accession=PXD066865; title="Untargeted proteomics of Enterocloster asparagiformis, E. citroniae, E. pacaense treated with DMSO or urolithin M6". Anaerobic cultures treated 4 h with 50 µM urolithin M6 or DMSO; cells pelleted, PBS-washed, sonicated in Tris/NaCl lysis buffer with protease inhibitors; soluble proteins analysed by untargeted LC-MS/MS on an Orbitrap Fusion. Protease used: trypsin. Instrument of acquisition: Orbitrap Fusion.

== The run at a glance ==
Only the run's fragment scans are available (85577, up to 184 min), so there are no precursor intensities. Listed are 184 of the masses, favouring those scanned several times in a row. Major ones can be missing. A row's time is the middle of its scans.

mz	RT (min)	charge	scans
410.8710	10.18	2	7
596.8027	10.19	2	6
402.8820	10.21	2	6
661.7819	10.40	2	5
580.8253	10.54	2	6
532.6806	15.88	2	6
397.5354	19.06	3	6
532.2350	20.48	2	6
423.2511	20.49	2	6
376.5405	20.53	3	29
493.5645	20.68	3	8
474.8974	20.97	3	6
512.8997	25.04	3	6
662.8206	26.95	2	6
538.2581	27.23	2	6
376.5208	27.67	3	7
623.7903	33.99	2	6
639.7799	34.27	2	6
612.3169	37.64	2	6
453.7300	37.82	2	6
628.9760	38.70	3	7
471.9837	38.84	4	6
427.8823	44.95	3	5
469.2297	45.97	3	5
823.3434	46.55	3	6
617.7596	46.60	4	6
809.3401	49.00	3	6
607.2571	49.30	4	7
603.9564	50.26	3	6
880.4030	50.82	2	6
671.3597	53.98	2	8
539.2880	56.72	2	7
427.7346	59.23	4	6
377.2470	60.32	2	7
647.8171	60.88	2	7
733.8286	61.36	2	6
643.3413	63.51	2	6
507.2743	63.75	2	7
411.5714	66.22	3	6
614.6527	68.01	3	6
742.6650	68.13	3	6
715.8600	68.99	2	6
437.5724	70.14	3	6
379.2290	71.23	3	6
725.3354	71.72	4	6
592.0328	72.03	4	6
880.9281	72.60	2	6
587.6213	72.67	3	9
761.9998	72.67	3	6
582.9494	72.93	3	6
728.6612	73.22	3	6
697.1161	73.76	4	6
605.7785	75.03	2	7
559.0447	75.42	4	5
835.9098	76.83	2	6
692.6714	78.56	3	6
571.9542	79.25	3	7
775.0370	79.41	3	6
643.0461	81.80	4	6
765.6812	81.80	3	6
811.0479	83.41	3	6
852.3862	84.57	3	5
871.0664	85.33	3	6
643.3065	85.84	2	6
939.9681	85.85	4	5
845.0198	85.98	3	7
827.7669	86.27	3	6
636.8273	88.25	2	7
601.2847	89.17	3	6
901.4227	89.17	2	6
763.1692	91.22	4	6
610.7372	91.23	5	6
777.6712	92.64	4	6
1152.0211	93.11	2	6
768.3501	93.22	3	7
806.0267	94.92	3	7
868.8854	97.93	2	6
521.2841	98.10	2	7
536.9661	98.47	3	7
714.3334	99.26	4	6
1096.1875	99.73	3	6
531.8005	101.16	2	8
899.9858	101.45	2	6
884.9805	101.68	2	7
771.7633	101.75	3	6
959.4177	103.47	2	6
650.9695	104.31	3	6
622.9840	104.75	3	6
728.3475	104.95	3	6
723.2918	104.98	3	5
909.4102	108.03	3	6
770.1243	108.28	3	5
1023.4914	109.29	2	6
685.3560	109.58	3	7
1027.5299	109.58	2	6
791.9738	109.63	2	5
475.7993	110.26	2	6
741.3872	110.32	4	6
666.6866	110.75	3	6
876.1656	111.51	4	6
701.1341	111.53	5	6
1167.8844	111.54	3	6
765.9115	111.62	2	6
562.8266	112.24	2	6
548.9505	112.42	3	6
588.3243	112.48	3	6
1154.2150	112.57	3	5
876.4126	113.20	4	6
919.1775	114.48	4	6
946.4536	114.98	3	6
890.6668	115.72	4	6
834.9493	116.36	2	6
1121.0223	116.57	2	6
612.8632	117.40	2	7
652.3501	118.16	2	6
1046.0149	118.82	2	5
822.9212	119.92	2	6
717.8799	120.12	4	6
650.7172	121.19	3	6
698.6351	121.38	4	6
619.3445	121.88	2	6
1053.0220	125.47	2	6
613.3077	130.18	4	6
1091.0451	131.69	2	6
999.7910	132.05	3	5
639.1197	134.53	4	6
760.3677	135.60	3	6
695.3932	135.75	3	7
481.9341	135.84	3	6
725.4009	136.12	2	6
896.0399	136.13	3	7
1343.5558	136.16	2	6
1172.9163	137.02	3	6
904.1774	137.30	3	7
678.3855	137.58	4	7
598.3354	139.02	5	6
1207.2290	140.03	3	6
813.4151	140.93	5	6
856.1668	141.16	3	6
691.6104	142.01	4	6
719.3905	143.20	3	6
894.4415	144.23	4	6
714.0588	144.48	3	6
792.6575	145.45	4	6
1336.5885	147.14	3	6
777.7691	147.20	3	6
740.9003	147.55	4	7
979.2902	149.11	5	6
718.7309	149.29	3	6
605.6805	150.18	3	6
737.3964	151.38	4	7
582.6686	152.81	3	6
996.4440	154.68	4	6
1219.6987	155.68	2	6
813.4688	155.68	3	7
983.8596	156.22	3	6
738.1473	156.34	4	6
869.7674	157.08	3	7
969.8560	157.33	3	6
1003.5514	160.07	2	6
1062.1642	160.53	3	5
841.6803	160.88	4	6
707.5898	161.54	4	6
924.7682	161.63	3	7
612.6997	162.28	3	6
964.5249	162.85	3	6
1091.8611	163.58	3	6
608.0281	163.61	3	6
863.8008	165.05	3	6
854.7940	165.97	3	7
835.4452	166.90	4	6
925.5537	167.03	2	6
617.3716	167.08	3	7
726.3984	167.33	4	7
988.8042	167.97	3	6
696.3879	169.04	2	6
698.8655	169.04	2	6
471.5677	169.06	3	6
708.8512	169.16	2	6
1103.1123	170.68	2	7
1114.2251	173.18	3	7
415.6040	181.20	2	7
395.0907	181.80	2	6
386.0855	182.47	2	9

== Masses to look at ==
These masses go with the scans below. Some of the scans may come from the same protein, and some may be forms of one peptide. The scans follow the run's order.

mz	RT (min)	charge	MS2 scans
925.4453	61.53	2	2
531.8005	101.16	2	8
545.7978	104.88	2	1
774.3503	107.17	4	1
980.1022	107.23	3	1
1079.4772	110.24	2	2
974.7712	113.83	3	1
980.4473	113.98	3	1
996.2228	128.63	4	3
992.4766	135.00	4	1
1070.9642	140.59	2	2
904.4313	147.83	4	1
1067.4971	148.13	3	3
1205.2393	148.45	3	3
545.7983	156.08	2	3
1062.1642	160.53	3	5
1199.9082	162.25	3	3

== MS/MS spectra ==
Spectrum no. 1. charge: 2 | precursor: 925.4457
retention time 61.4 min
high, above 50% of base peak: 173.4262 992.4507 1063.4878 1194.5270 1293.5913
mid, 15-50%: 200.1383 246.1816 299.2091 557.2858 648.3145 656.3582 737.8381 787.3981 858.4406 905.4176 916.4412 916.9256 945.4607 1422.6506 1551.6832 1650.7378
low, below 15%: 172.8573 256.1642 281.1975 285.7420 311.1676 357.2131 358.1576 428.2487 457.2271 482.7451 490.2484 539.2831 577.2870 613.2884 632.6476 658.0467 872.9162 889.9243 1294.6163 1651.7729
Candidates:
1. AKVEEVMASEQASDEVK: 99%
Source protein: Pyruvate:ferredoxin oxidoreductase (nifJ, A0A3E2VL12, Enterocloster citroniae)
Peak assignments:
m/z 1194.5270: y11
m/z 1063.4878: y10
m/z 992.4507: y9
m/z 1293.5913: y12
m/z 656.3582: b6
m/z 858.4406: b8
m/z 1551.6832: y14
m/z 200.1383: b2
m/z 1422.6506: y13
m/z 916.4412: p-H2O^2
m/z 916.9256: p-NH3^2
m/z 905.4176: y8
m/z 1650.7378: y15
m/z 246.1816: y2
m/z 787.3981: b7
m/z 648.3145: y6
m/z 557.2858: b5
m/z 299.2091: b3
m/z 945.4607: b9
m/z 358.1576: internal VEE
m/z 889.9243: y16^2
m/z 428.2487: b4
m/z 490.2484: y4
m/z 577.2870: y5
m/z 457.2271: internal VEEV
m/z 281.1975: b3-H2O
m/z 357.2131: y3-H2O
m/z 539.2831: b5-H2O

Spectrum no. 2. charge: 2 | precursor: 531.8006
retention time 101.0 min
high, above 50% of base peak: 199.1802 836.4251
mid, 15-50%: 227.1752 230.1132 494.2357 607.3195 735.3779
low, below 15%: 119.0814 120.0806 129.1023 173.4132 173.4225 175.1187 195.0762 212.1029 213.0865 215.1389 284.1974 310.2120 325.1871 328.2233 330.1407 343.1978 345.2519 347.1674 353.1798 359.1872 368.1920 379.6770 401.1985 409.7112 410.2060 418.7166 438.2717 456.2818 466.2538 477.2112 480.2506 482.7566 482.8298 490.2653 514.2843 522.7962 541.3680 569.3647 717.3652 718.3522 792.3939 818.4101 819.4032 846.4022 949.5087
Candidates:
1. LITQLFGDR: 99%
Source protein: Pyruvate:ferredoxin oxidoreductase (nifJ, A0A3E2VL12, Enterocloster citroniae)
Peak assignments:
m/z 836.4251: y7
m/z 199.1802: a2
m/z 607.3195: y5
m/z 494.2357: y4
m/z 227.1752: b2
m/z 735.3779: y6
m/z 230.1132: internal TQ
m/z 347.1674: y3
m/z 522.7962: p-H2O^2
m/z 175.1187: y1
m/z 418.7166: y7^2
m/z 343.1978: internal ITQ
m/z 410.2060: y7-NH3^2
m/z 949.5087: y8
m/z 466.2538: y8-H2O^2
m/z 718.3522: y6-NH3
m/z 328.2233: b3
m/z 456.2818: b4
m/z 359.1872: y6-H2O^2
m/z 409.7112: y7-H2O^2
m/z 819.4032: y7-NH3
m/z 569.3647: b5
m/z 325.1871: internal ITQ-H2O
m/z 215.1389: internal IT
m/z 212.1029: internal TQ-H2O
m/z 438.2717: b4-H2O
m/z 818.4101: y7-H2O
m/z 310.2120: b3-H2O
m/z 368.1920: y6^2
m/z 477.2112: y4-NH3
m/z 120.0806: immonium F
m/z 717.3652: y6-H2O
m/z 541.3680: a5
m/z 330.1407: y3-NH3
m/z 490.2653: internal TQLF

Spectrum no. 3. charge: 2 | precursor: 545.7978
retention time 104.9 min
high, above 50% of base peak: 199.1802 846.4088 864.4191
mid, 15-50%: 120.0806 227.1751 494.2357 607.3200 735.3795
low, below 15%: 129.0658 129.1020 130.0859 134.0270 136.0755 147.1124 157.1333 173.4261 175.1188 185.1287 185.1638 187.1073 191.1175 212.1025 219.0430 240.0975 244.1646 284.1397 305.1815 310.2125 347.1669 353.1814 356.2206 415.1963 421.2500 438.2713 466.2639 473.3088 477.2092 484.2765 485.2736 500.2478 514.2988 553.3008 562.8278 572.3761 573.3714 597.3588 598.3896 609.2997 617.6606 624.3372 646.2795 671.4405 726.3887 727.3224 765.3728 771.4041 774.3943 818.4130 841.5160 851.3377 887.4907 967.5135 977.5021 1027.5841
Relative to scan 2, the neutral mass is about 27.99 Da heavier. The peaks in common include that scan's b2, y1, y3, y4, y5 and y6. Moved by the same mass: that scan's b3 to 356.2206, b4 to 484.2765, b5 to 597.3588, y7 to 864.4191, y8 to 977.5021.
Candidates:
1. LIT[Formyl]QLFGDR: 90%
Source protein: Pyruvate:ferredoxin oxidoreductase (nifJ, A0A3E2VL12, Enterocloster citroniae)
Peak assignments:
m/z 199.1802: a2
m/z 846.4088: y7-H2O
m/z 864.4191: y7
m/z 494.2357: y4
m/z 227.1751: b2
m/z 607.3200: y5
m/z 120.0806: immonium F
m/z 735.3795: y6
m/z 347.1669: y3
m/z 175.1188: y1
m/z 977.5021: y8
m/z 466.2639: b4-H2O
m/z 356.2206: b3
m/z 484.2765: b4
m/z 477.2092: y4-NH3
m/z 597.3588: b5

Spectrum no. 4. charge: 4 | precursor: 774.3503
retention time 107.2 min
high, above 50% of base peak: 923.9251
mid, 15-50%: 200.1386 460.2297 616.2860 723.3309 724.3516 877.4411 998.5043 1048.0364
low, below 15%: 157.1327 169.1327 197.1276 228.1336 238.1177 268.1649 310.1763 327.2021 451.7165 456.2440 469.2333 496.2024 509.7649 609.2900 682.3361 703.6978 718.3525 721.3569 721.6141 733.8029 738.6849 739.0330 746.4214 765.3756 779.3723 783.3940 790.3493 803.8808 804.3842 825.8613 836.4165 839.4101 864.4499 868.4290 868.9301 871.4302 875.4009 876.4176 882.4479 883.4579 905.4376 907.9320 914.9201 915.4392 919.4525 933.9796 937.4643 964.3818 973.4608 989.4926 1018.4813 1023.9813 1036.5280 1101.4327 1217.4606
Candidates: unassigned

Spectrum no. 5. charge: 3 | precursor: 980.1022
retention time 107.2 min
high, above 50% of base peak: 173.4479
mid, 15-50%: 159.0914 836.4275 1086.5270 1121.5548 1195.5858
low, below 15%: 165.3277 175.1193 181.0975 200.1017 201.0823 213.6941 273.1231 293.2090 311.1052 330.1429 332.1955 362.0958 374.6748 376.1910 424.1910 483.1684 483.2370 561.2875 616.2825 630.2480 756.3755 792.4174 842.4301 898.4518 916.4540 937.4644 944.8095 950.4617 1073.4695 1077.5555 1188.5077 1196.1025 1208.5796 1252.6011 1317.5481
Candidates:
1. M[+15.9949]YIANATGC[+58.0055]SSIWGNSSPSTPYTVNSR: 90%
Source protein: Pyruvate:ferredoxin oxidoreductase (nifJ, A0A3E2VL12, Enterocloster citroniae)
Peak assignments:
m/z 1121.5548: y10
m/z 836.4275: y7
m/z 159.0914: immonium W
m/z 424.1910: b3
m/z 1208.5796: y11
m/z 376.1910: y3
m/z 561.2875: y10^2
m/z 175.1193: y1
m/z 937.4644: y8
m/z 311.1052: b2

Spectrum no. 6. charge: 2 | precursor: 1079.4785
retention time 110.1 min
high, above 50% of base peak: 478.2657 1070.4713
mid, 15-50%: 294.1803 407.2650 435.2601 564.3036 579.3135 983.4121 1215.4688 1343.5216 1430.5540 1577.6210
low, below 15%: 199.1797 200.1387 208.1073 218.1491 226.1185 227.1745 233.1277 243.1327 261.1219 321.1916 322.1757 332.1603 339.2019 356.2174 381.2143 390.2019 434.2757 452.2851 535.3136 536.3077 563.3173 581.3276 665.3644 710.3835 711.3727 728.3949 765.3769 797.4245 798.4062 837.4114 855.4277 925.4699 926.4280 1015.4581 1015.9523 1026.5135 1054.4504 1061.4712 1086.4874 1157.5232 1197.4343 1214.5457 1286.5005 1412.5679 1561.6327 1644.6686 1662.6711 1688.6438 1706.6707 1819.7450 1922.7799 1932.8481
Candidates:
1. QPLLEFSGAC[+58.0055]AGC[+58.0055]GETPYAK: 90%
Source protein: Pyruvate:ferredoxin oxidoreductase (nifJ, A0A3E2VL12, Enterocloster citroniae)
Peak assignments:
m/z 1070.4713: p-H2O^2
m/z 478.2657: y4
m/z 564.3036: b5-NH3
m/z 1430.5540: y14
m/z 435.2601: b4-NH3
m/z 1577.6210: y15
m/z 1343.5216: y13
m/z 1215.4688: y11
m/z 579.3135: y5
m/z 983.4121: y9
m/z 711.3727: b6-NH3
m/z 1054.4504: y10
m/z 1706.6707: y16
m/z 339.2019: b3
m/z 765.3769: y7
m/z 1286.5005: y12
m/z 356.2174: internal LLE
m/z 1662.6711: b16-H2O
m/z 218.1491: y2
m/z 563.3173: b5-H2O
m/z 243.1327: internal LE
m/z 322.1757: b3-NH3
m/z 199.1797: internal LL-CO
m/z 434.2757: b4-H2O
m/z 208.1073: b2-H2O
m/z 581.3276: b5
m/z 332.1603: internal PYA
m/z 227.1745: internal LL
m/z 1561.6327: b15-H2O
m/z 798.4062: b7-NH3
m/z 710.3835: b6-H2O
m/z 261.1219: internal PY
m/z 797.4245: b7-H2O
m/z 925.4699: b9-H2O
m/z 1819.7450: y17
m/z 728.3949: b6
m/z 381.2143: y3
m/z 321.1916: b3-H2O
m/z 452.2851: b4
m/z 233.1277: internal PY-CO
m/z 1932.8481: y18
m/z 390.2019: internal LEF
m/z 1688.6438: y16-H2O
m/z 226.1185: b2
m/z 1214.5457: b12-H2O
m/z 1157.5232: b11-H2O
m/z 1086.4874: b10-H2O
m/z 855.4277: b8-NH3
m/z 200.1387: y2-H2O
m/z 1922.7799: b18-H2O

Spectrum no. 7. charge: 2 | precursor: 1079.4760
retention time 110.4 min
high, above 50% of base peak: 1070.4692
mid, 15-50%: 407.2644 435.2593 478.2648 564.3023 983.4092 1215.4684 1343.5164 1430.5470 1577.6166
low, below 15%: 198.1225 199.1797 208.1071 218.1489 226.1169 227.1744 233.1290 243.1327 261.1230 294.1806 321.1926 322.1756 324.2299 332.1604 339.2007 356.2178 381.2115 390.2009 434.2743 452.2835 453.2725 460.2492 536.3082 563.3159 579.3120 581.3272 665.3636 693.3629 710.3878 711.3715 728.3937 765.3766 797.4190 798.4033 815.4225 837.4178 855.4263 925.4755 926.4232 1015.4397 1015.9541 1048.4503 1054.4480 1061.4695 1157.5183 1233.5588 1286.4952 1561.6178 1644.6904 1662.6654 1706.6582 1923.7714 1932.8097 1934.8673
Same precursor as scan 6 and at about the same time. The peaks in common include scan 6's y10, y11, y12, y13, y14, y15, y16 and y18.
Candidates:
1. QPLLEFSGAC[+58.0055]AGC[+58.0055]GETPYAK: 90%
Source protein: Pyruvate:ferredoxin oxidoreductase (nifJ, A0A3E2VL12, Enterocloster citroniae)
Peak assignments:
m/z 1070.4692: p-H2O^2
m/z 478.2648: y4
m/z 564.3023: b5-NH3
m/z 435.2593: b4-NH3
m/z 1430.5470: y14
m/z 1343.5164: y13
m/z 1577.6166: y15
m/z 1215.4684: y11
m/z 983.4092: y9
m/z 579.3120: y5
m/z 1706.6582: y16
m/z 356.2178: internal LLE
m/z 711.3715: b6-NH3
m/z 1054.4480: y10
m/z 243.1327: internal LE
m/z 1286.4952: y12
m/z 1662.6654: b16-H2O
m/z 339.2007: b3
m/z 218.1489: y2
m/z 765.3766: y7
m/z 322.1756: b3-NH3
m/z 563.3159: b5-H2O
m/z 208.1071: b2-H2O
m/z 199.1797: internal LL-CO
m/z 434.2743: b4-H2O
m/z 1561.6178: b15-H2O
m/z 798.4033: b7-NH3
m/z 332.1604: internal PYA
m/z 581.3272: b5
m/z 227.1744: internal LL
m/z 1015.4397: y19^2
m/z 728.3937: b6
m/z 233.1290: internal PY-CO
m/z 815.4225: b7
m/z 797.4190: b7-H2O
m/z 226.1169: b2
m/z 390.2009: internal LEF
m/z 710.3878: b6-H2O
m/z 452.2835: b4
m/z 381.2115: y3
m/z 1923.7714: b18-NH3
m/z 1932.8097: y18
m/z 1157.5183: b11-H2O
m/z 925.4755: b9-H2O
m/z 261.1230: internal PY
m/z 855.4263: b8-NH3
m/z 321.1926: b3-H2O
m/z 198.1225: a2

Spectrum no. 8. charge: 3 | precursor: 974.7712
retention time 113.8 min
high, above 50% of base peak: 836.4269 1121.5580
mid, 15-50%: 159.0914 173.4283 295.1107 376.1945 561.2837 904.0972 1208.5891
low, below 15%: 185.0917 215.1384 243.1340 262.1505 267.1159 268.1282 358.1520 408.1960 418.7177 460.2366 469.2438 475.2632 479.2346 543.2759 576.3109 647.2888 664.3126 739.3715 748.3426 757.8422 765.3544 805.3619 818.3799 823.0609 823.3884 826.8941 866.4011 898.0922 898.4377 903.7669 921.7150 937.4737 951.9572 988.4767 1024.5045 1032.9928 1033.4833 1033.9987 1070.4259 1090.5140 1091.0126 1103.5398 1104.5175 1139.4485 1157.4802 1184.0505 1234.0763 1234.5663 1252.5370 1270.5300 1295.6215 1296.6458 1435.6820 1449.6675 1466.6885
Compared with scan 5, the neutral mass is about 15.99 Da lighter. The peaks in common include scan 5's y3, y7, y8, y10, y10^2 and y11. Shifted by that mass: that scan's b2 to 295.1107, b3 to 408.1960.
Candidates:
1. MYIANATGC[+58.0055]SSIWGNSSPSTPYTVNSR: 90%
Source protein: Pyruvate:ferredoxin oxidoreductase (nifJ, A0A3E2VL12, Enterocloster citroniae)
Peak assignments:
m/z 1121.5580: y10
m/z 836.4269: y7
m/z 561.2837: y10^2
m/z 295.1107: b2
m/z 1208.5891: y11
m/z 376.1945: y3
m/z 159.0914: immonium W
m/z 937.4737: y8
m/z 408.1960: b3
m/z 267.1159: a2
m/z 1024.5045: y9
m/z 576.3109: y5
m/z 1295.6215: y12
m/z 418.7177: y7^2
m/z 1466.6885: y14
m/z 1252.5370: b12-H2O
m/z 460.2366: y8-H2O^2
m/z 647.2888: b6-NH3
m/z 475.2632: y4
m/z 1139.4485: b11-H2O
m/z 739.3715: y6
m/z 748.3426: b7-NH3
m/z 818.3799: y15-NH3^2
m/z 358.1520: internal WGN
m/z 1103.5398: y10-H2O
m/z 1270.5300: b12
m/z 664.3126: b6
m/z 826.8941: y15^2
m/z 479.2346: b4
m/z 805.3619: b8-NH3
m/z 1449.6675: y14-NH3
m/z 469.2438: y8^2
m/z 185.0917: internal SP
m/z 1070.4259: b10
m/z 262.1505: y2
m/z 765.3544: b7

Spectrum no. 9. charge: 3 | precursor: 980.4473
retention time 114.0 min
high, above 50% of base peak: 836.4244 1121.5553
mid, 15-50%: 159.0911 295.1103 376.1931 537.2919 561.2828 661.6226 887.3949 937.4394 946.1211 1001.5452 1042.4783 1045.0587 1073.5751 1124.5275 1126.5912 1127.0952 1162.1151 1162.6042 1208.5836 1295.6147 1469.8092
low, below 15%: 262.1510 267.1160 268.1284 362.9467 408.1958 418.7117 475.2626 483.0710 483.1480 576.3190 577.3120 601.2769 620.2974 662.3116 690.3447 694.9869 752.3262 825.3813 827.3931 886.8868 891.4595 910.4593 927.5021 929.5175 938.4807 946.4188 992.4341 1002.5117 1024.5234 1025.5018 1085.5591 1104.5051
Candidates:
1. MYIANATGC[+58.0055]SSIW[+15.9949]GNSSPSTPYTVNSR via the M+1 peak: 55%
2. M[+15.9949]YIANATGC[+58.0055]SSIWGNSSPSTPYTVNSR via the M+1 peak: 30%
The site of the modification is ambiguous.
Source protein: Pyruvate:ferredoxin oxidoreductase (nifJ, A0A3E2VL12, Enterocloster citroniae)
Peak assignments for the leading candidate:
m/z 1121.5553: y10
m/z 836.4244: y7
m/z 1208.5836: y11
m/z 295.1103: b2
m/z 159.0911: immonium W
m/z 1295.6147: y12
m/z 561.2828: y10^2
m/z 376.1931: y3
m/z 267.1160: a2
m/z 418.7117: y7^2
m/z 662.3116: internal PYTVNS
m/z 576.3190: y5
m/z 408.1958: b3
m/z 475.2626: y4
m/z 262.1510: y2

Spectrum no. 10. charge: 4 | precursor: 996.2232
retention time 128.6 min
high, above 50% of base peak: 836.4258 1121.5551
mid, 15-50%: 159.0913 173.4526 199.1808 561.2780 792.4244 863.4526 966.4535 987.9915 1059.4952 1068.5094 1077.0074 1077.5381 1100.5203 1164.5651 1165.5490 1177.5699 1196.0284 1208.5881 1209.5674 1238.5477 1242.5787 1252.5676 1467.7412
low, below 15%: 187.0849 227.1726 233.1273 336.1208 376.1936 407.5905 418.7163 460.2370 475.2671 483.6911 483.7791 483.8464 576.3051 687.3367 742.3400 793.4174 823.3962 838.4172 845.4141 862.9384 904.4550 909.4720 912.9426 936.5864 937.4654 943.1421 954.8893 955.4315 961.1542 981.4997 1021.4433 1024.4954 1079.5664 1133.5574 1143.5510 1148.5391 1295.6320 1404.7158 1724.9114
Relative to scan 5, this peptide measures about 1043.58 Da heavier. Shared peaks include that scan's y3, y7, y8, y10, y10^2 and y11. Shifted by that mass: that scan's b3 to 1467.7412 (b12 here).
Candidates:
1. LITQLFGDRM[+15.9949]YIANATGC[+58.0055]SSIWGNSSPSTPYTVNSR: 90%
Source protein: Pyruvate:ferredoxin oxidoreductase (nifJ, A0A3E2VL12, Enterocloster citroniae)
Peak assignments:
m/z 1121.5551: y10
m/z 836.4258: y7
m/z 159.0913: immonium W
m/z 1208.5881: y11
m/z 561.2780: y10^2
m/z 199.1808: a2
m/z 1252.5676: y34^3
m/z 1165.5490: b21^2
m/z 1467.7412: b12
m/z 1100.5203: b20-NH3^2
m/z 1295.6320: y12
m/z 418.7163: y7^2
m/z 937.4654: y8
m/z 1024.4954: y9
m/z 376.1936: y3
m/z 576.3051: y5
m/z 475.2671: y4
m/z 904.4550: b16-NH3^2
m/z 460.2370: y8-H2O^2
m/z 227.1726: b2

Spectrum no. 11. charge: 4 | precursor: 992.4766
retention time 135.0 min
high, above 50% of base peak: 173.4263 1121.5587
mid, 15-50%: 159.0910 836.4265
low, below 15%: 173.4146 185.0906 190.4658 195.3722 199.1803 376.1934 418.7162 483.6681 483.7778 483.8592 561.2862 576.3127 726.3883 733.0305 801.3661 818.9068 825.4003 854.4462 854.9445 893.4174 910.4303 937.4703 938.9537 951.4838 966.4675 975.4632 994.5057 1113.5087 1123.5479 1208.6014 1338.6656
Candidates:
1. LITQLFGDRMYIANATGC[+58.0055]SSIWGNSSPSTPYTVNSR via the M+1 peak: 90%
Source protein: Pyruvate:ferredoxin oxidoreductase (nifJ, A0A3E2VL12, Enterocloster citroniae)
Peak assignments:
m/z 1121.5587: y10
m/z 836.4265: y7
m/z 159.0910: immonium W
m/z 576.3127: y5
m/z 376.1934: y3
m/z 854.9445: b15^2 isotope
m/z 937.4703: y8
m/z 418.7162: y7^2
m/z 1208.6014: y11
m/z 854.4462: b15^2
m/z 561.2862: y10^2
m/z 726.3883: b12^2
m/z 199.1803: a2
m/z 185.0906: internal SP

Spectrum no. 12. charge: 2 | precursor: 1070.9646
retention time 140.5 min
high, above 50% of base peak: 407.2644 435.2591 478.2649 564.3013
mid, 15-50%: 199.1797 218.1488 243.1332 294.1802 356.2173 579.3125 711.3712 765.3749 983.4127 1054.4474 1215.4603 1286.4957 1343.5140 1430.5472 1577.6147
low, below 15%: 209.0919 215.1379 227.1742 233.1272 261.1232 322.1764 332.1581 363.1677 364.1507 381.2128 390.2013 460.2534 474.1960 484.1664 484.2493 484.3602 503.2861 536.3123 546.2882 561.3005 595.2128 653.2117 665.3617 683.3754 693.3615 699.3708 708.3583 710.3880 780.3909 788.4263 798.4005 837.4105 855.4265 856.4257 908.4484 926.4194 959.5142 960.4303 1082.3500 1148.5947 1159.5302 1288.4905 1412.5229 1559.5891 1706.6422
Against scan 7, the neutral mass is about 17.02 Da lighter. Shared peaks include that scan's y7, y9, y10, y11, y12, y13, y14 and y15. Moved by the same mass: scan 7's b2 to 209.0919, b3 to 322.1764, b4 to 435.2591, b5 to 564.3013, b6 to 711.3712.
Candidates:
1. [-17.0265]-QPLLEFSGAC[+58.0055]AGC[+58.0055]GETPYAK: 90%
Source protein: Pyruvate:ferredoxin oxidoreductase (nifJ, A0A3E2VL12, Enterocloster citroniae)
Peak assignments:
m/z 478.2649: y4
m/z 564.3013: b5
m/z 407.2644: a4
m/z 435.2591: b4
m/z 1215.4603: y11
m/z 1430.5472: y14
m/z 1343.5140: y13
m/z 983.4127: y9
m/z 1577.6147: y15
m/z 294.1802: a3
m/z 1054.4474: y10
m/z 711.3712: b6
m/z 579.3125: y5
m/z 356.2173: internal LLE
m/z 243.1332: internal LE
m/z 218.1488: y2
m/z 1286.4957: y12
m/z 765.3749: y7
m/z 199.1797: internal LL-CO
m/z 227.1742: internal LL
m/z 837.4105: b8-H2O
m/z 798.4005: b7
m/z 322.1764: b3
m/z 390.2013: internal LEF
m/z 332.1581: internal PYA
m/z 381.2128: y3
m/z 561.3005: y5-H2O
m/z 233.1272: internal PY-CO
m/z 215.1379: internal LE-CO
m/z 780.3909: b7-H2O
m/z 683.3754: a6
m/z 261.1232: internal PY
m/z 693.3615: b6-H2O
m/z 503.2861: internal LLEF
m/z 908.4484: b9-H2O
m/z 708.3583: y6
m/z 209.0919: b2
m/z 856.4257: b8 isotope
m/z 546.2882: b5-H2O
m/z 460.2534: y4-H2O
m/z 363.1677: internal FSGA
m/z 855.4265: b8
m/z 364.1507: internal EFS

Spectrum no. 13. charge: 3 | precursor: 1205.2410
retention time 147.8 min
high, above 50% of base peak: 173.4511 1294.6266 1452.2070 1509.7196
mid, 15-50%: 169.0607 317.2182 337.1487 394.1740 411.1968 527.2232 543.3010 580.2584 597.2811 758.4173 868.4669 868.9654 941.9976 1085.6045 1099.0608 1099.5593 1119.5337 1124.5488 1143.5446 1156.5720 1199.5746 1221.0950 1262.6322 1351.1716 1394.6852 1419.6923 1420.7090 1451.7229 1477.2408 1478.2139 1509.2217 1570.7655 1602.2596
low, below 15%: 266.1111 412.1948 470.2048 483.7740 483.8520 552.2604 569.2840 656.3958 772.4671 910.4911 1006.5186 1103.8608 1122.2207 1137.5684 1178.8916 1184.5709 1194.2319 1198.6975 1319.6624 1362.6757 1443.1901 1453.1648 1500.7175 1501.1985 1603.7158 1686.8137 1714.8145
Candidates:
1. GQGPAWDNSLFEDNAEFGYGM[Oxidation]LLAQNAIRDGLK: 99%
Source protein: Pyruvate:ferredoxin oxidoreductase (nifJ, A0A3E2VL12, Enterocloster citroniae)
Peak assignments:
m/z 1509.7196: y27^2 isotope
m/z 1294.6266: y23^2
m/z 1509.2217: y27^2
m/z 1143.5446: y31^3
m/z 1156.5720: y21^2
m/z 1099.5593: y20^2 isotope
m/z 1602.2596: y28^2
m/z 1085.6045: y10
m/z 1199.5746: p-NH3^3
m/z 1451.7229: y26^2
m/z 317.2182: y3
m/z 1394.6852: y25^2
m/z 1221.0950: y22^2
m/z 1262.6322: y23-CH4SO^2
m/z 597.2811: b6
m/z 394.1740: b5-NH3
m/z 941.9976: y17^2
m/z 1351.1716: y24^2
m/z 868.9654: y16^2 isotope
m/z 758.4173: y14^2
m/z 1099.0608: y20^2
m/z 580.2584: b6-NH3
m/z 868.4669: y16^2
m/z 411.1968: b5
m/z 543.3010: y10^2
m/z 169.0607: b2-NH3
m/z 1198.6975: y11
m/z 569.2840: a6
m/z 1443.1901: y26-NH3^2
m/z 1500.7175: y27-NH3^2
m/z 470.2048: internal PAWD
m/z 1006.5186: y18^2
m/z 1714.8145: y31^2
m/z 772.4671: y7
m/z 656.3958: y12^2

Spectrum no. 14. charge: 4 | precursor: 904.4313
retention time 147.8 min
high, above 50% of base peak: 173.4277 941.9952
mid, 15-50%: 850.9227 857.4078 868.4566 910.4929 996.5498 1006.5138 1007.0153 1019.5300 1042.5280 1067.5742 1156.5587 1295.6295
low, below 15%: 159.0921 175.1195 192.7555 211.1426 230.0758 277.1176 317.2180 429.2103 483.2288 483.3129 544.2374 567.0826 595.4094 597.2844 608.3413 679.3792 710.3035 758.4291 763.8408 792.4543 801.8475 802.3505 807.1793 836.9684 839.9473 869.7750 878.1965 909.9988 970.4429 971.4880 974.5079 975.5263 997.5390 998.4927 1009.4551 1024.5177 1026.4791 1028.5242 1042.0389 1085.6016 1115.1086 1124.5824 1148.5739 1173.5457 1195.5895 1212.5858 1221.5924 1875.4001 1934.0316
Candidates:
1. GQGPAWDNSLFEDNAEFGYGM[Oxidation]LLAQNAIRDGLK via the M+1 peak: 90%
Source protein: Pyruvate:ferredoxin oxidoreductase (nifJ, A0A3E2VL12, Enterocloster citroniae)
Peak assignments:
m/z 941.9952: y17^2
m/z 1007.0153: y18^2 isotope
m/z 868.4566: y16^2
m/z 1006.5138: y18^2
m/z 996.5498: y9-H2O
m/z 910.4929: y17-CH4SO^2 isotope
m/z 1156.5587: y21^2
m/z 997.5390: y9-NH3
m/z 758.4291: y14^2
m/z 1026.4791: b10
m/z 1085.6016: y10
m/z 909.9988: y17-CH4SO^2
m/z 1173.5457: b11
m/z 1042.0389: y19^2
m/z 1212.5858: y22-NH3^2
m/z 1009.4551: b10-NH3
m/z 597.2844: b6
m/z 839.9473: y15^2
m/z 317.2180: y3
m/z 159.0921: immonium W

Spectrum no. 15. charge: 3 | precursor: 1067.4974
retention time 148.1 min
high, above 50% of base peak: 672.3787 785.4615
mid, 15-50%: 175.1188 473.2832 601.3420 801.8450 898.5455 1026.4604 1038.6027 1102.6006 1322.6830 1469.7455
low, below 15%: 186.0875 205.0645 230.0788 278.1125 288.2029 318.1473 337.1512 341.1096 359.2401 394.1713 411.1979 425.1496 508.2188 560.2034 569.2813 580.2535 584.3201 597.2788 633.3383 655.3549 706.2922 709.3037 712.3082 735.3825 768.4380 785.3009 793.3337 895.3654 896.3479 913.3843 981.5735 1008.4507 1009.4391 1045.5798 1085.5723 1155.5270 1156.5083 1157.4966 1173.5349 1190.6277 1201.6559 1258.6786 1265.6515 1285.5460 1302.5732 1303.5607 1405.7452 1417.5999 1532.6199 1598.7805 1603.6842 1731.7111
Compared with scan 13, the neutral mass is about 413.23 Da lighter. Shared peaks include that scan's b5 and b6. Moved by the same mass, divided by the ion's charge: scan 13's y7 to 359.2401 (y3 here), y10 to 672.3787 (y6 here), y11 to 785.4615 (y7 here), y17^2 to 735.3825 (y13^2 here).
Candidates:
1. GQGPAWDNSLFEDNAEFGYGM[Oxidation]LLAQNAIR: 99%
Source protein: Pyruvate:ferredoxin oxidoreductase (nifJ, A0A3E2VL12, Enterocloster citroniae)
Peak assignments:
m/z 672.3787: y6
m/z 785.4615: y7
m/z 1102.6006: y10
m/z 601.3420: y5
m/z 898.5455: y8
m/z 1322.6830: y12
m/z 473.2832: y4
m/z 1038.6027: y10-CH4SO
m/z 175.1188: y1
m/z 1469.7455: y13
m/z 1026.4604: b10
m/z 597.2788: b6
m/z 1045.5798: y9
m/z 288.2029: y2
m/z 1173.5349: b11
m/z 580.2535: b6-NH3
m/z 359.2401: y3
m/z 1265.6515: y11
m/z 735.3825: y13^2
m/z 1009.4391: b10-NH3
m/z 1008.4507: b10-H2O
m/z 655.3549: y6-NH3
m/z 1156.5083: b11-NH3
m/z 1731.7111: b16
m/z 1302.5732: b12
m/z 1417.5999: b13
m/z 394.1713: b5-NH3
m/z 318.1473: internal GM[Oxidation]L
m/z 186.0875: b2
m/z 205.0645: internal GM[Oxidation]
m/z 913.3843: b9
m/z 1598.7805: y14
m/z 425.1496: internal GYGM[Oxidation]
m/z 411.1979: b5
m/z 278.1125: internal GYG
m/z 569.2813: a6
m/z 1155.5270: b11-H2O
m/z 1085.5723: y10-NH3
m/z 712.3082: b7
m/z 633.3383: y11^2
m/z 895.3654: b9-H2O
m/z 896.3479: b9-NH3
m/z 230.0788: internal DN
m/z 768.4380: y7-NH3
m/z 1285.5460: b12-NH3
m/z 584.3201: y5-NH3

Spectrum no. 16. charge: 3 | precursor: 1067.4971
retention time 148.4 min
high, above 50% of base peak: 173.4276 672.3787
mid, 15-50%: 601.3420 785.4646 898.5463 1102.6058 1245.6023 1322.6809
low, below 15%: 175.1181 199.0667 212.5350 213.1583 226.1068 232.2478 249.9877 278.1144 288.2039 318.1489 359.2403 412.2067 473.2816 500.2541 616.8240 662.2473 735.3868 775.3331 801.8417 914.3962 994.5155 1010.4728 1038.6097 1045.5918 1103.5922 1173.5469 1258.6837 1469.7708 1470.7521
The same precursor as scan 15 and at about the same time. The peaks in common include scan 15's y6, y7, y8, y9, y10, y12, y13 and y13^2.
Candidates:
1. GQGPAWDNSLFEDNAEFGYGM[Oxidation]LLAQNAIR: 90%
Source protein: Pyruvate:ferredoxin oxidoreductase (nifJ, A0A3E2VL12, Enterocloster citroniae)
Peak assignments:
m/z 672.3787: y6
m/z 785.4646: y7
m/z 1102.6058: y10
m/z 601.3420: y5
m/z 898.5463: y8
m/z 1322.6809: y12
m/z 473.2816: y4
m/z 1038.6097: y10-CH4SO
m/z 175.1181: y1
m/z 1258.6837: y12-CH4SO
m/z 1469.7708: y13
m/z 1045.5918: y9
m/z 735.3868: y13^2
m/z 1173.5469: b11
m/z 288.2039: y2
m/z 278.1144: internal GYG
m/z 359.2403: y3
m/z 318.1489: internal GM[Oxidation]L

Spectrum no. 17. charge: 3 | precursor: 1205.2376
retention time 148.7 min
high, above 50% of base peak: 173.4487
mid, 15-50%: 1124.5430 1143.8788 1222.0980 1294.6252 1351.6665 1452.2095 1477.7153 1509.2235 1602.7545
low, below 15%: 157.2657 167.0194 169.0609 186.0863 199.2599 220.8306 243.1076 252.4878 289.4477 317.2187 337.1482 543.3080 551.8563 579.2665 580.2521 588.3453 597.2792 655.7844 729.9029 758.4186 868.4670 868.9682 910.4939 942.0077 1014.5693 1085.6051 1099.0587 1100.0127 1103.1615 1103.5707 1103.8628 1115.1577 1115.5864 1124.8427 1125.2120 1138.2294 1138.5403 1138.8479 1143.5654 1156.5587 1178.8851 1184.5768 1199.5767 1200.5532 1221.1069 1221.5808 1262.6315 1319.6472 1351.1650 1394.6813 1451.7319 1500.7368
Same precursor as scan 13. Recurring here: that scan's y17^2, y20^2, y21^2, y22^2, y23^2, y24^2, y25^2 and y27^2.
Candidates:
1. GQGPAWDNSLFEDNAEFGYGM[Oxidation]LLAQNAIRDGLK: 99%
Source protein: Pyruvate:ferredoxin oxidoreductase (nifJ, A0A3E2VL12, Enterocloster citroniae)
Peak assignments:
m/z 1509.2235: y27^2
m/z 1294.6252: y23^2
m/z 1351.6665: y24^2 isotope
m/z 1124.5430: y30^3
m/z 317.2187: y3
m/z 1099.0587: y20^2
m/z 1156.5587: y21^2
m/z 1351.1650: y24^2
m/z 1394.6813: y25^2
m/z 868.9682: y16^2 isotope
m/z 1085.6051: y10
m/z 1221.1069: y22^2
m/z 580.2521: b6-NH3
m/z 1262.6315: y23-CH4SO^2
m/z 588.3453: y5
m/z 1199.5767: p-NH3^3
m/z 597.2792: b6
m/z 868.4670: y16^2
m/z 579.2665: b6-H2O
m/z 1014.5693: y9
m/z 758.4186: y14^2
m/z 729.9029: y13^2
m/z 543.3080: y10^2
m/z 942.0077: y17^2
m/z 243.1076: b3
m/z 186.0863: b2
m/z 169.0609: b2-NH3

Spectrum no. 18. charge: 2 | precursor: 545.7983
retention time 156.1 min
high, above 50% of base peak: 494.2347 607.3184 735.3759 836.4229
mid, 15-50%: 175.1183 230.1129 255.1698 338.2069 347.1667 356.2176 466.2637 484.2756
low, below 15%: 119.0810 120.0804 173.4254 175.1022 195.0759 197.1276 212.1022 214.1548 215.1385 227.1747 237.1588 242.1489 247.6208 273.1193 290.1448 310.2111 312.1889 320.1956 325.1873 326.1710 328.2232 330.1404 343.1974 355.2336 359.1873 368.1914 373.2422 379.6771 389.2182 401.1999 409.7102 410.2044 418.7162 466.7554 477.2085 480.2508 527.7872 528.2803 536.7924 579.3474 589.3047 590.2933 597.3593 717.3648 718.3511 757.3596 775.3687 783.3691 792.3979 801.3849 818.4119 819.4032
The same precursor as scan 3, but 51 min later. A modification may sit on another residue here, which would move the fragments between the two sites. Recurring here: scan 3's b3, b4, b5, y1, y3, y4, y5 and y6.
Candidates:
1. [Formyl]-LITQLFGDR: 85%
Source protein: Pyruvate:ferredoxin oxidoreductase (nifJ, A0A3E2VL12, Enterocloster citroniae)
Peak assignments:
m/z 607.3184: y5
m/z 494.2347: y4
m/z 836.4229: y7
m/z 735.3759: y6
m/z 230.1129: internal TQ
m/z 255.1698: b2
m/z 347.1667: y3
m/z 338.2069: b3-H2O
m/z 356.2176: b3
m/z 175.1183: y1
m/z 466.2637: b4-H2O
m/z 484.2756: b4
m/z 718.3511: y6-NH3
m/z 227.1747: a2
m/z 536.7924: p-H2O^2
m/z 410.2044: y7-NH3^2
m/z 597.3593: b5
m/z 343.1974: internal ITQ
m/z 359.1873: y6-H2O^2
m/z 418.7162: y7^2
m/z 477.2085: y4-NH3
m/z 212.1022: internal TQ-H2O
m/z 717.3648: y6-H2O
m/z 237.1588: b2-H2O
m/z 290.1448: y2
m/z 330.1404: y3-NH3
m/z 120.0804: immonium F
m/z 328.2232: a3
m/z 819.4032: y7-NH3
m/z 197.1276: internal IT-H2O
m/z 325.1873: internal ITQ-H2O
m/z 590.2933: y5-NH3
m/z 818.4119: y7-H2O
m/z 579.3474: b5-H2O
m/z 247.6208: y4^2
m/z 589.3047: y5-H2O
m/z 368.1914: y6^2
m/z 273.1193: y2-NH3
m/z 214.1548: internal QL-CO
m/z 389.2182: internal QLF
m/z 215.1385: internal IT
m/z 409.7102: y7-H2O^2
m/z 242.1489: internal QL

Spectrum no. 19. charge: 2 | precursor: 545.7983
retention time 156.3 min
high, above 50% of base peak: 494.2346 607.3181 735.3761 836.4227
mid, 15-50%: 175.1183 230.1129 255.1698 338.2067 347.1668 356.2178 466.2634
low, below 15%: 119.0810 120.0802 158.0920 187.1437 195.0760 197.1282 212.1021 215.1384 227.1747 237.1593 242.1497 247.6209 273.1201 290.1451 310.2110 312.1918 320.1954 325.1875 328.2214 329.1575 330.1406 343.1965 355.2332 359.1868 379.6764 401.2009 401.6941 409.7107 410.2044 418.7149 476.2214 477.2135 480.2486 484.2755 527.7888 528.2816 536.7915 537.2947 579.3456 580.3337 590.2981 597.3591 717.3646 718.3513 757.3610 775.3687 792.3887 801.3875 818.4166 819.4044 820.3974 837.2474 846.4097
The same precursor as scan 18 and at about the same time. Shared peaks include that scan's y2, y3, y4, y4^2, y5, y6, y7 and y7^2.
Candidates:
1. [Formyl]-LITQLFGDR: 85%
Source protein: Pyruvate:ferredoxin oxidoreductase (nifJ, A0A3E2VL12, Enterocloster citroniae)
Peak assignments:
m/z 607.3181: y5
m/z 494.2346: y4
m/z 836.4227: y7
m/z 735.3761: y6
m/z 230.1129: internal TQ
m/z 347.1668: y3
m/z 255.1698: b2
m/z 338.2067: b3-H2O
m/z 356.2178: b3
m/z 175.1183: y1
m/z 466.2634: b4-H2O
m/z 227.1747: a2
m/z 718.3513: y6-NH3
m/z 484.2755: b4
m/z 537.2947: p-H2O^2 isotope
m/z 597.3591: b5
m/z 536.7915: p-H2O^2
m/z 359.1868: y6-H2O^2
m/z 343.1965: internal ITQ
m/z 410.2044: y7-NH3^2
m/z 418.7149: y7^2
m/z 237.1593: b2-H2O
m/z 212.1021: internal TQ-H2O
m/z 717.3646: y6-H2O
m/z 290.1451: y2
m/z 819.4044: y7-NH3
m/z 409.7107: y7-H2O^2
m/z 328.2214: a3
m/z 330.1406: y3-NH3
m/z 197.1282: internal IT-H2O
m/z 325.1875: internal ITQ-H2O
m/z 120.0802: immonium F
m/z 818.4166: y7-H2O
m/z 247.6209: y4^2
m/z 242.1497: internal QL
m/z 215.1384: internal IT
m/z 273.1201: y2-NH3
m/z 580.3337: b5-NH3
m/z 158.0920: y1-NH3
m/z 329.1575: y3-H2O
m/z 476.2214: y4-H2O
m/z 579.3456: b5-H2O
m/z 187.1437: internal IT-CO

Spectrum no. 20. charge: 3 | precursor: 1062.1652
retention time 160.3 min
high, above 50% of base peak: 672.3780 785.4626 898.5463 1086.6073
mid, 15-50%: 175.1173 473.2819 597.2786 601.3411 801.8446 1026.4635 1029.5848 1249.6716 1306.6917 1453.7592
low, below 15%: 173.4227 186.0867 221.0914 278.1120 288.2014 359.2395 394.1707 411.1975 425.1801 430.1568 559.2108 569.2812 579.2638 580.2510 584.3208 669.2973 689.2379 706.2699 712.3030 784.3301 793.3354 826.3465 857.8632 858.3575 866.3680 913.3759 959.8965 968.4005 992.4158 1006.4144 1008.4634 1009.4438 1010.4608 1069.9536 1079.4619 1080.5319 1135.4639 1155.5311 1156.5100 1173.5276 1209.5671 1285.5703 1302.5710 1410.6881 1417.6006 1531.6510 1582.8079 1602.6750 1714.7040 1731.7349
Compared with scan 16, the neutral mass is about 16.00 Da lighter. The peaks in common include scan 16's y1, y2, y3, y4, y5, y6, y7 and y8. Moved by the same mass: that scan's y9 to 1029.5848, y10 to 1086.6073, y12 to 1306.6917, y13 to 1453.7592.
Candidates:
1. GQGPAWDNSLFEDNAEFGYGMLLAQNAIR: 99%
Source protein: Pyruvate:ferredoxin oxidoreductase (nifJ, A0A3E2VL12, Enterocloster citroniae)
Peak assignments:
m/z 672.3780: y6
m/z 785.4626: y7
m/z 1086.6073: y10
m/z 898.5463: y8
m/z 601.3411: y5
m/z 1306.6917: y12
m/z 473.2819: y4
m/z 1453.7592: y13
m/z 1029.5848: y9
m/z 1249.6716: y11
m/z 1026.4635: b10
m/z 175.1173: y1
m/z 597.2786: b6
m/z 288.2014: y2
m/z 1009.4438: b10-NH3
m/z 1173.5276: b11
m/z 580.2510: b6-NH3
m/z 359.2395: y3
m/z 411.1975: b5
m/z 1417.6006: b13
m/z 1582.8079: y14
m/z 1156.5100: b11-NH3
m/z 394.1707: b5-NH3
m/z 913.3759: b9
m/z 1302.5710: b12
m/z 712.3030: b7
m/z 1731.7349: b16
m/z 430.1568: internal EDNA
m/z 826.3465: b8
m/z 278.1120: internal GYG
m/z 186.0867: b2
m/z 569.2812: a6
m/z 1714.7040: b16-NH3
m/z 425.1801: internal FGYG
m/z 1602.6750: b15
m/z 221.0914: internal GY
m/z 579.2638: b6-H2O
m/z 1531.6510: b14

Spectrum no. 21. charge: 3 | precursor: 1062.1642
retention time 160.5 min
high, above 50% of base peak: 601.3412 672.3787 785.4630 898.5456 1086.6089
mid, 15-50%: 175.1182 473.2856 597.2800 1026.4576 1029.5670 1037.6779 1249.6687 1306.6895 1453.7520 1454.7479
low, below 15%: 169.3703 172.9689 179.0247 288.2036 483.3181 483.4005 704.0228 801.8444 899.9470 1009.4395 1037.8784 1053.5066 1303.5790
Same precursor as scan 20 and at about the same time. The peaks in common include that scan's y5, y6, y7, y8, y10, y11, y12 and y13.
Candidates:
1. GQGPAWDNSLFEDNAEFGYGMLLAQNAIR: 99%
Source protein: Pyruvate:ferredoxin oxidoreductase (nifJ, A0A3E2VL12, Enterocloster citroniae)
Peak assignments:
m/z 672.3787: y6
m/z 785.4630: y7
m/z 1086.6089: y10
m/z 898.5456: y8
m/z 601.3412: y5
m/z 1306.6895: y12
m/z 175.1182: y1
m/z 473.2856: y4
m/z 597.2800: b6
m/z 1249.6687: y11
m/z 1454.7479: y13 isotope
m/z 1453.7520: y13
m/z 1026.4576: b10
m/z 1009.4395: b10-NH3
m/z 288.2036: y2

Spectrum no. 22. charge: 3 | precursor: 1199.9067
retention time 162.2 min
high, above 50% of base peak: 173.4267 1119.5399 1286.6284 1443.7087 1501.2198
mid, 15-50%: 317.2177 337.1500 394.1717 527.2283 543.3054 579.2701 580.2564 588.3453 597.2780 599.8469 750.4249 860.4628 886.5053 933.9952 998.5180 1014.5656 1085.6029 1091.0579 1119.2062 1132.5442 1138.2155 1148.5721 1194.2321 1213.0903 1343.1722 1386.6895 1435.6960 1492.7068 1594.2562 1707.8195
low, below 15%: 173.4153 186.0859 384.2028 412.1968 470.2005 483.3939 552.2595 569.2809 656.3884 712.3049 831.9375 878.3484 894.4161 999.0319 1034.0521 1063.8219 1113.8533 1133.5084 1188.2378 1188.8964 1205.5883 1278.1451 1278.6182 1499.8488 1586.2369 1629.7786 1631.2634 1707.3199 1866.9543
Relative to scan 17, this peptide measures about 15.99 Da lighter. Recurring here: scan 17's b2, b6, y3, y5, y9, y10 and y10^2. Moved by the same mass, divided by the ion's charge: scan 17's y14^2 to 750.4249, y16^2 to 860.4628, y17^2 to 933.9952, y20^2 to 1091.0579, y21^2 to 1148.5721.
Candidates:
1. GQGPAWDNSLFEDNAEFGYGMLLAQNAIRDGLK: 99%
Source protein: Pyruvate:ferredoxin oxidoreductase (nifJ, A0A3E2VL12, Enterocloster citroniae)
Peak assignments:
m/z 1501.2198: y27^2
m/z 1286.6284: y23^2
m/z 1119.5399: y30^3 isotope
m/z 1443.7087: y26^2
m/z 1213.0903: y22^2
m/z 1148.5721: y21^2
m/z 1138.2155: y31^3
m/z 1343.1722: y24^2
m/z 1091.0579: y20^2
m/z 1594.2562: y28^2
m/z 1386.6895: y25^2
m/z 1085.6029: y10
m/z 317.2177: y3
m/z 860.4628: y16^2
m/z 1194.2321: p-NH3^3
m/z 580.2564: b6-NH3
m/z 1119.2062: y30^3
m/z 597.2780: b6
m/z 933.9952: y17^2
m/z 750.4249: y14^2
m/z 886.5053: y8
m/z 588.3453: y5
m/z 599.8469: y11^2
m/z 1492.7068: y27-NH3^2
m/z 998.5180: y18^2
m/z 1014.5656: y9
m/z 543.3054: y10^2
m/z 579.2701: b6-H2O
m/z 394.1717: b5-NH3
m/z 569.2809: a6
m/z 412.1968: internal GPAW
m/z 470.2005: internal PAWD
m/z 656.3884: y12^2
m/z 1499.8488: y14
m/z 712.3049: b7
m/z 1629.7786: y29^2
m/z 186.0859: b2

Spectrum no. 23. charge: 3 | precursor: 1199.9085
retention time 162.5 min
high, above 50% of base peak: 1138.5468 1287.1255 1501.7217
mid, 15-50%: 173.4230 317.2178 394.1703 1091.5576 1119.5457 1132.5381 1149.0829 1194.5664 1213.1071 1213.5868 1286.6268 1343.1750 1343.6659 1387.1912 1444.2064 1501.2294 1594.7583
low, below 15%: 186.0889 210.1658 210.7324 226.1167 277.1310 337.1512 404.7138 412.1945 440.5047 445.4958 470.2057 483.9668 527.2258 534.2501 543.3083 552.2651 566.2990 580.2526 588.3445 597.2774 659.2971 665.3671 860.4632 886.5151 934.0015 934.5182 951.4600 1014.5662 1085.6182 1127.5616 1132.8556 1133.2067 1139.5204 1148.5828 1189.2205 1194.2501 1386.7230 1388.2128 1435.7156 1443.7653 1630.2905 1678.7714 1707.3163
Same precursor as scan 22 and at about the same time. Shared peaks include scan 22's y10^2, y16^2, y17^2, y21^2, y22^2, y23^2, y24^2 and y27^2.
Candidates:
1. GQGPAWDNSLFEDNAEFGYGMLLAQNAIRDGLK: 90%
Source protein: Pyruvate:ferredoxin oxidoreductase (nifJ, A0A3E2VL12, Enterocloster citroniae)
Peak assignments:
m/z 1287.1255: y23^2 isotope
m/z 1343.6659: y24^2 isotope
m/z 1286.6268: y23^2
m/z 1343.1750: y24^2
m/z 1149.0829: y21^2 isotope
m/z 317.2178: y3
m/z 1501.2294: y27^2
m/z 1213.1071: y22^2
m/z 394.1703: b5-NH3
m/z 1194.2501: p-NH3^3
m/z 886.5151: y8
m/z 580.2526: b6-NH3
m/z 860.4632: y16^2
m/z 934.0015: y17^2
m/z 597.2774: b6
m/z 1085.6182: y10
m/z 1148.5828: y21^2
m/z 1014.5662: y9
m/z 588.3445: y5
m/z 470.2057: internal PAWD
m/z 543.3083: y10^2
m/z 186.0889: b2

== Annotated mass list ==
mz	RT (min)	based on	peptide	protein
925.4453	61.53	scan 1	AKVEEVMASEQASDEVK	nifJ
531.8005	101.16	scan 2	LITQLFGDR	nifJ
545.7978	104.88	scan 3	LIT[Formyl]QLFGDR	nifJ
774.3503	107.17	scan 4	unknown	-
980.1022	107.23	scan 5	M[+15.9949]YIANATGC[+58.0055]SSIWGNSSPSTPYTVNSR	nifJ
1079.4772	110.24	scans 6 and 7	QPLLEFSGAC[+58.0055]AGC[+58.0055]GETPYAK	nifJ
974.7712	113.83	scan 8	MYIANATGC[+58.0055]SSIWGNSSPSTPYTVNSR	nifJ
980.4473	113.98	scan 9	MYIANATGC[+58.0055]SSIW[+15.9949]GNSSPSTPYTVNSR via the M+1 peak (site uncertain)	nifJ
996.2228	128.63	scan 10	LITQLFGDRM[+15.9949]YIANATGC[+58.0055]SSIWGNSSPSTPYTVNSR	nifJ
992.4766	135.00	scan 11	LITQLFGDRMYIANATGC[+58.0055]SSIWGNSSPSTPYTVNSR via the M+1 peak	nifJ
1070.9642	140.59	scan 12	[-17.0265]-QPLLEFSGAC[+58.0055]AGC[+58.0055]GETPYAK	nifJ
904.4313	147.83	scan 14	GQGPAWDNSLFEDNAEFGYGM[Oxidation]LLAQNAIRDGLK via the M+1 peak	nifJ
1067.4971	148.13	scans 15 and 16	GQGPAWDNSLFEDNAEFGYGM[Oxidation]LLAQNAIR	nifJ
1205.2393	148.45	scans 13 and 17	GQGPAWDNSLFEDNAEFGYGM[Oxidation]LLAQNAIRDGLK	nifJ
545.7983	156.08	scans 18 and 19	[Formyl]-LITQLFGDR	nifJ
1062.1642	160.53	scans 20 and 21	GQGPAWDNSLFEDNAEFGYGMLLAQNAIR	nifJ
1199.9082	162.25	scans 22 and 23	GQGPAWDNSLFEDNAEFGYGMLLAQNAIRDGLK	nifJ

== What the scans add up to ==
- Scans 1, 2, 3, 5, 6, 7, 8, 9, 10, 11, 12, 13, 14, 15, 16, 17, 18, 19, 20, 21, 22 and 23: 7 peptides of Pyruvate:ferredoxin oxidoreductase (nifJ, A0A3E2VL12, Enterocloster citroniae). These scans cover residues 810-915 of its 1178 residues.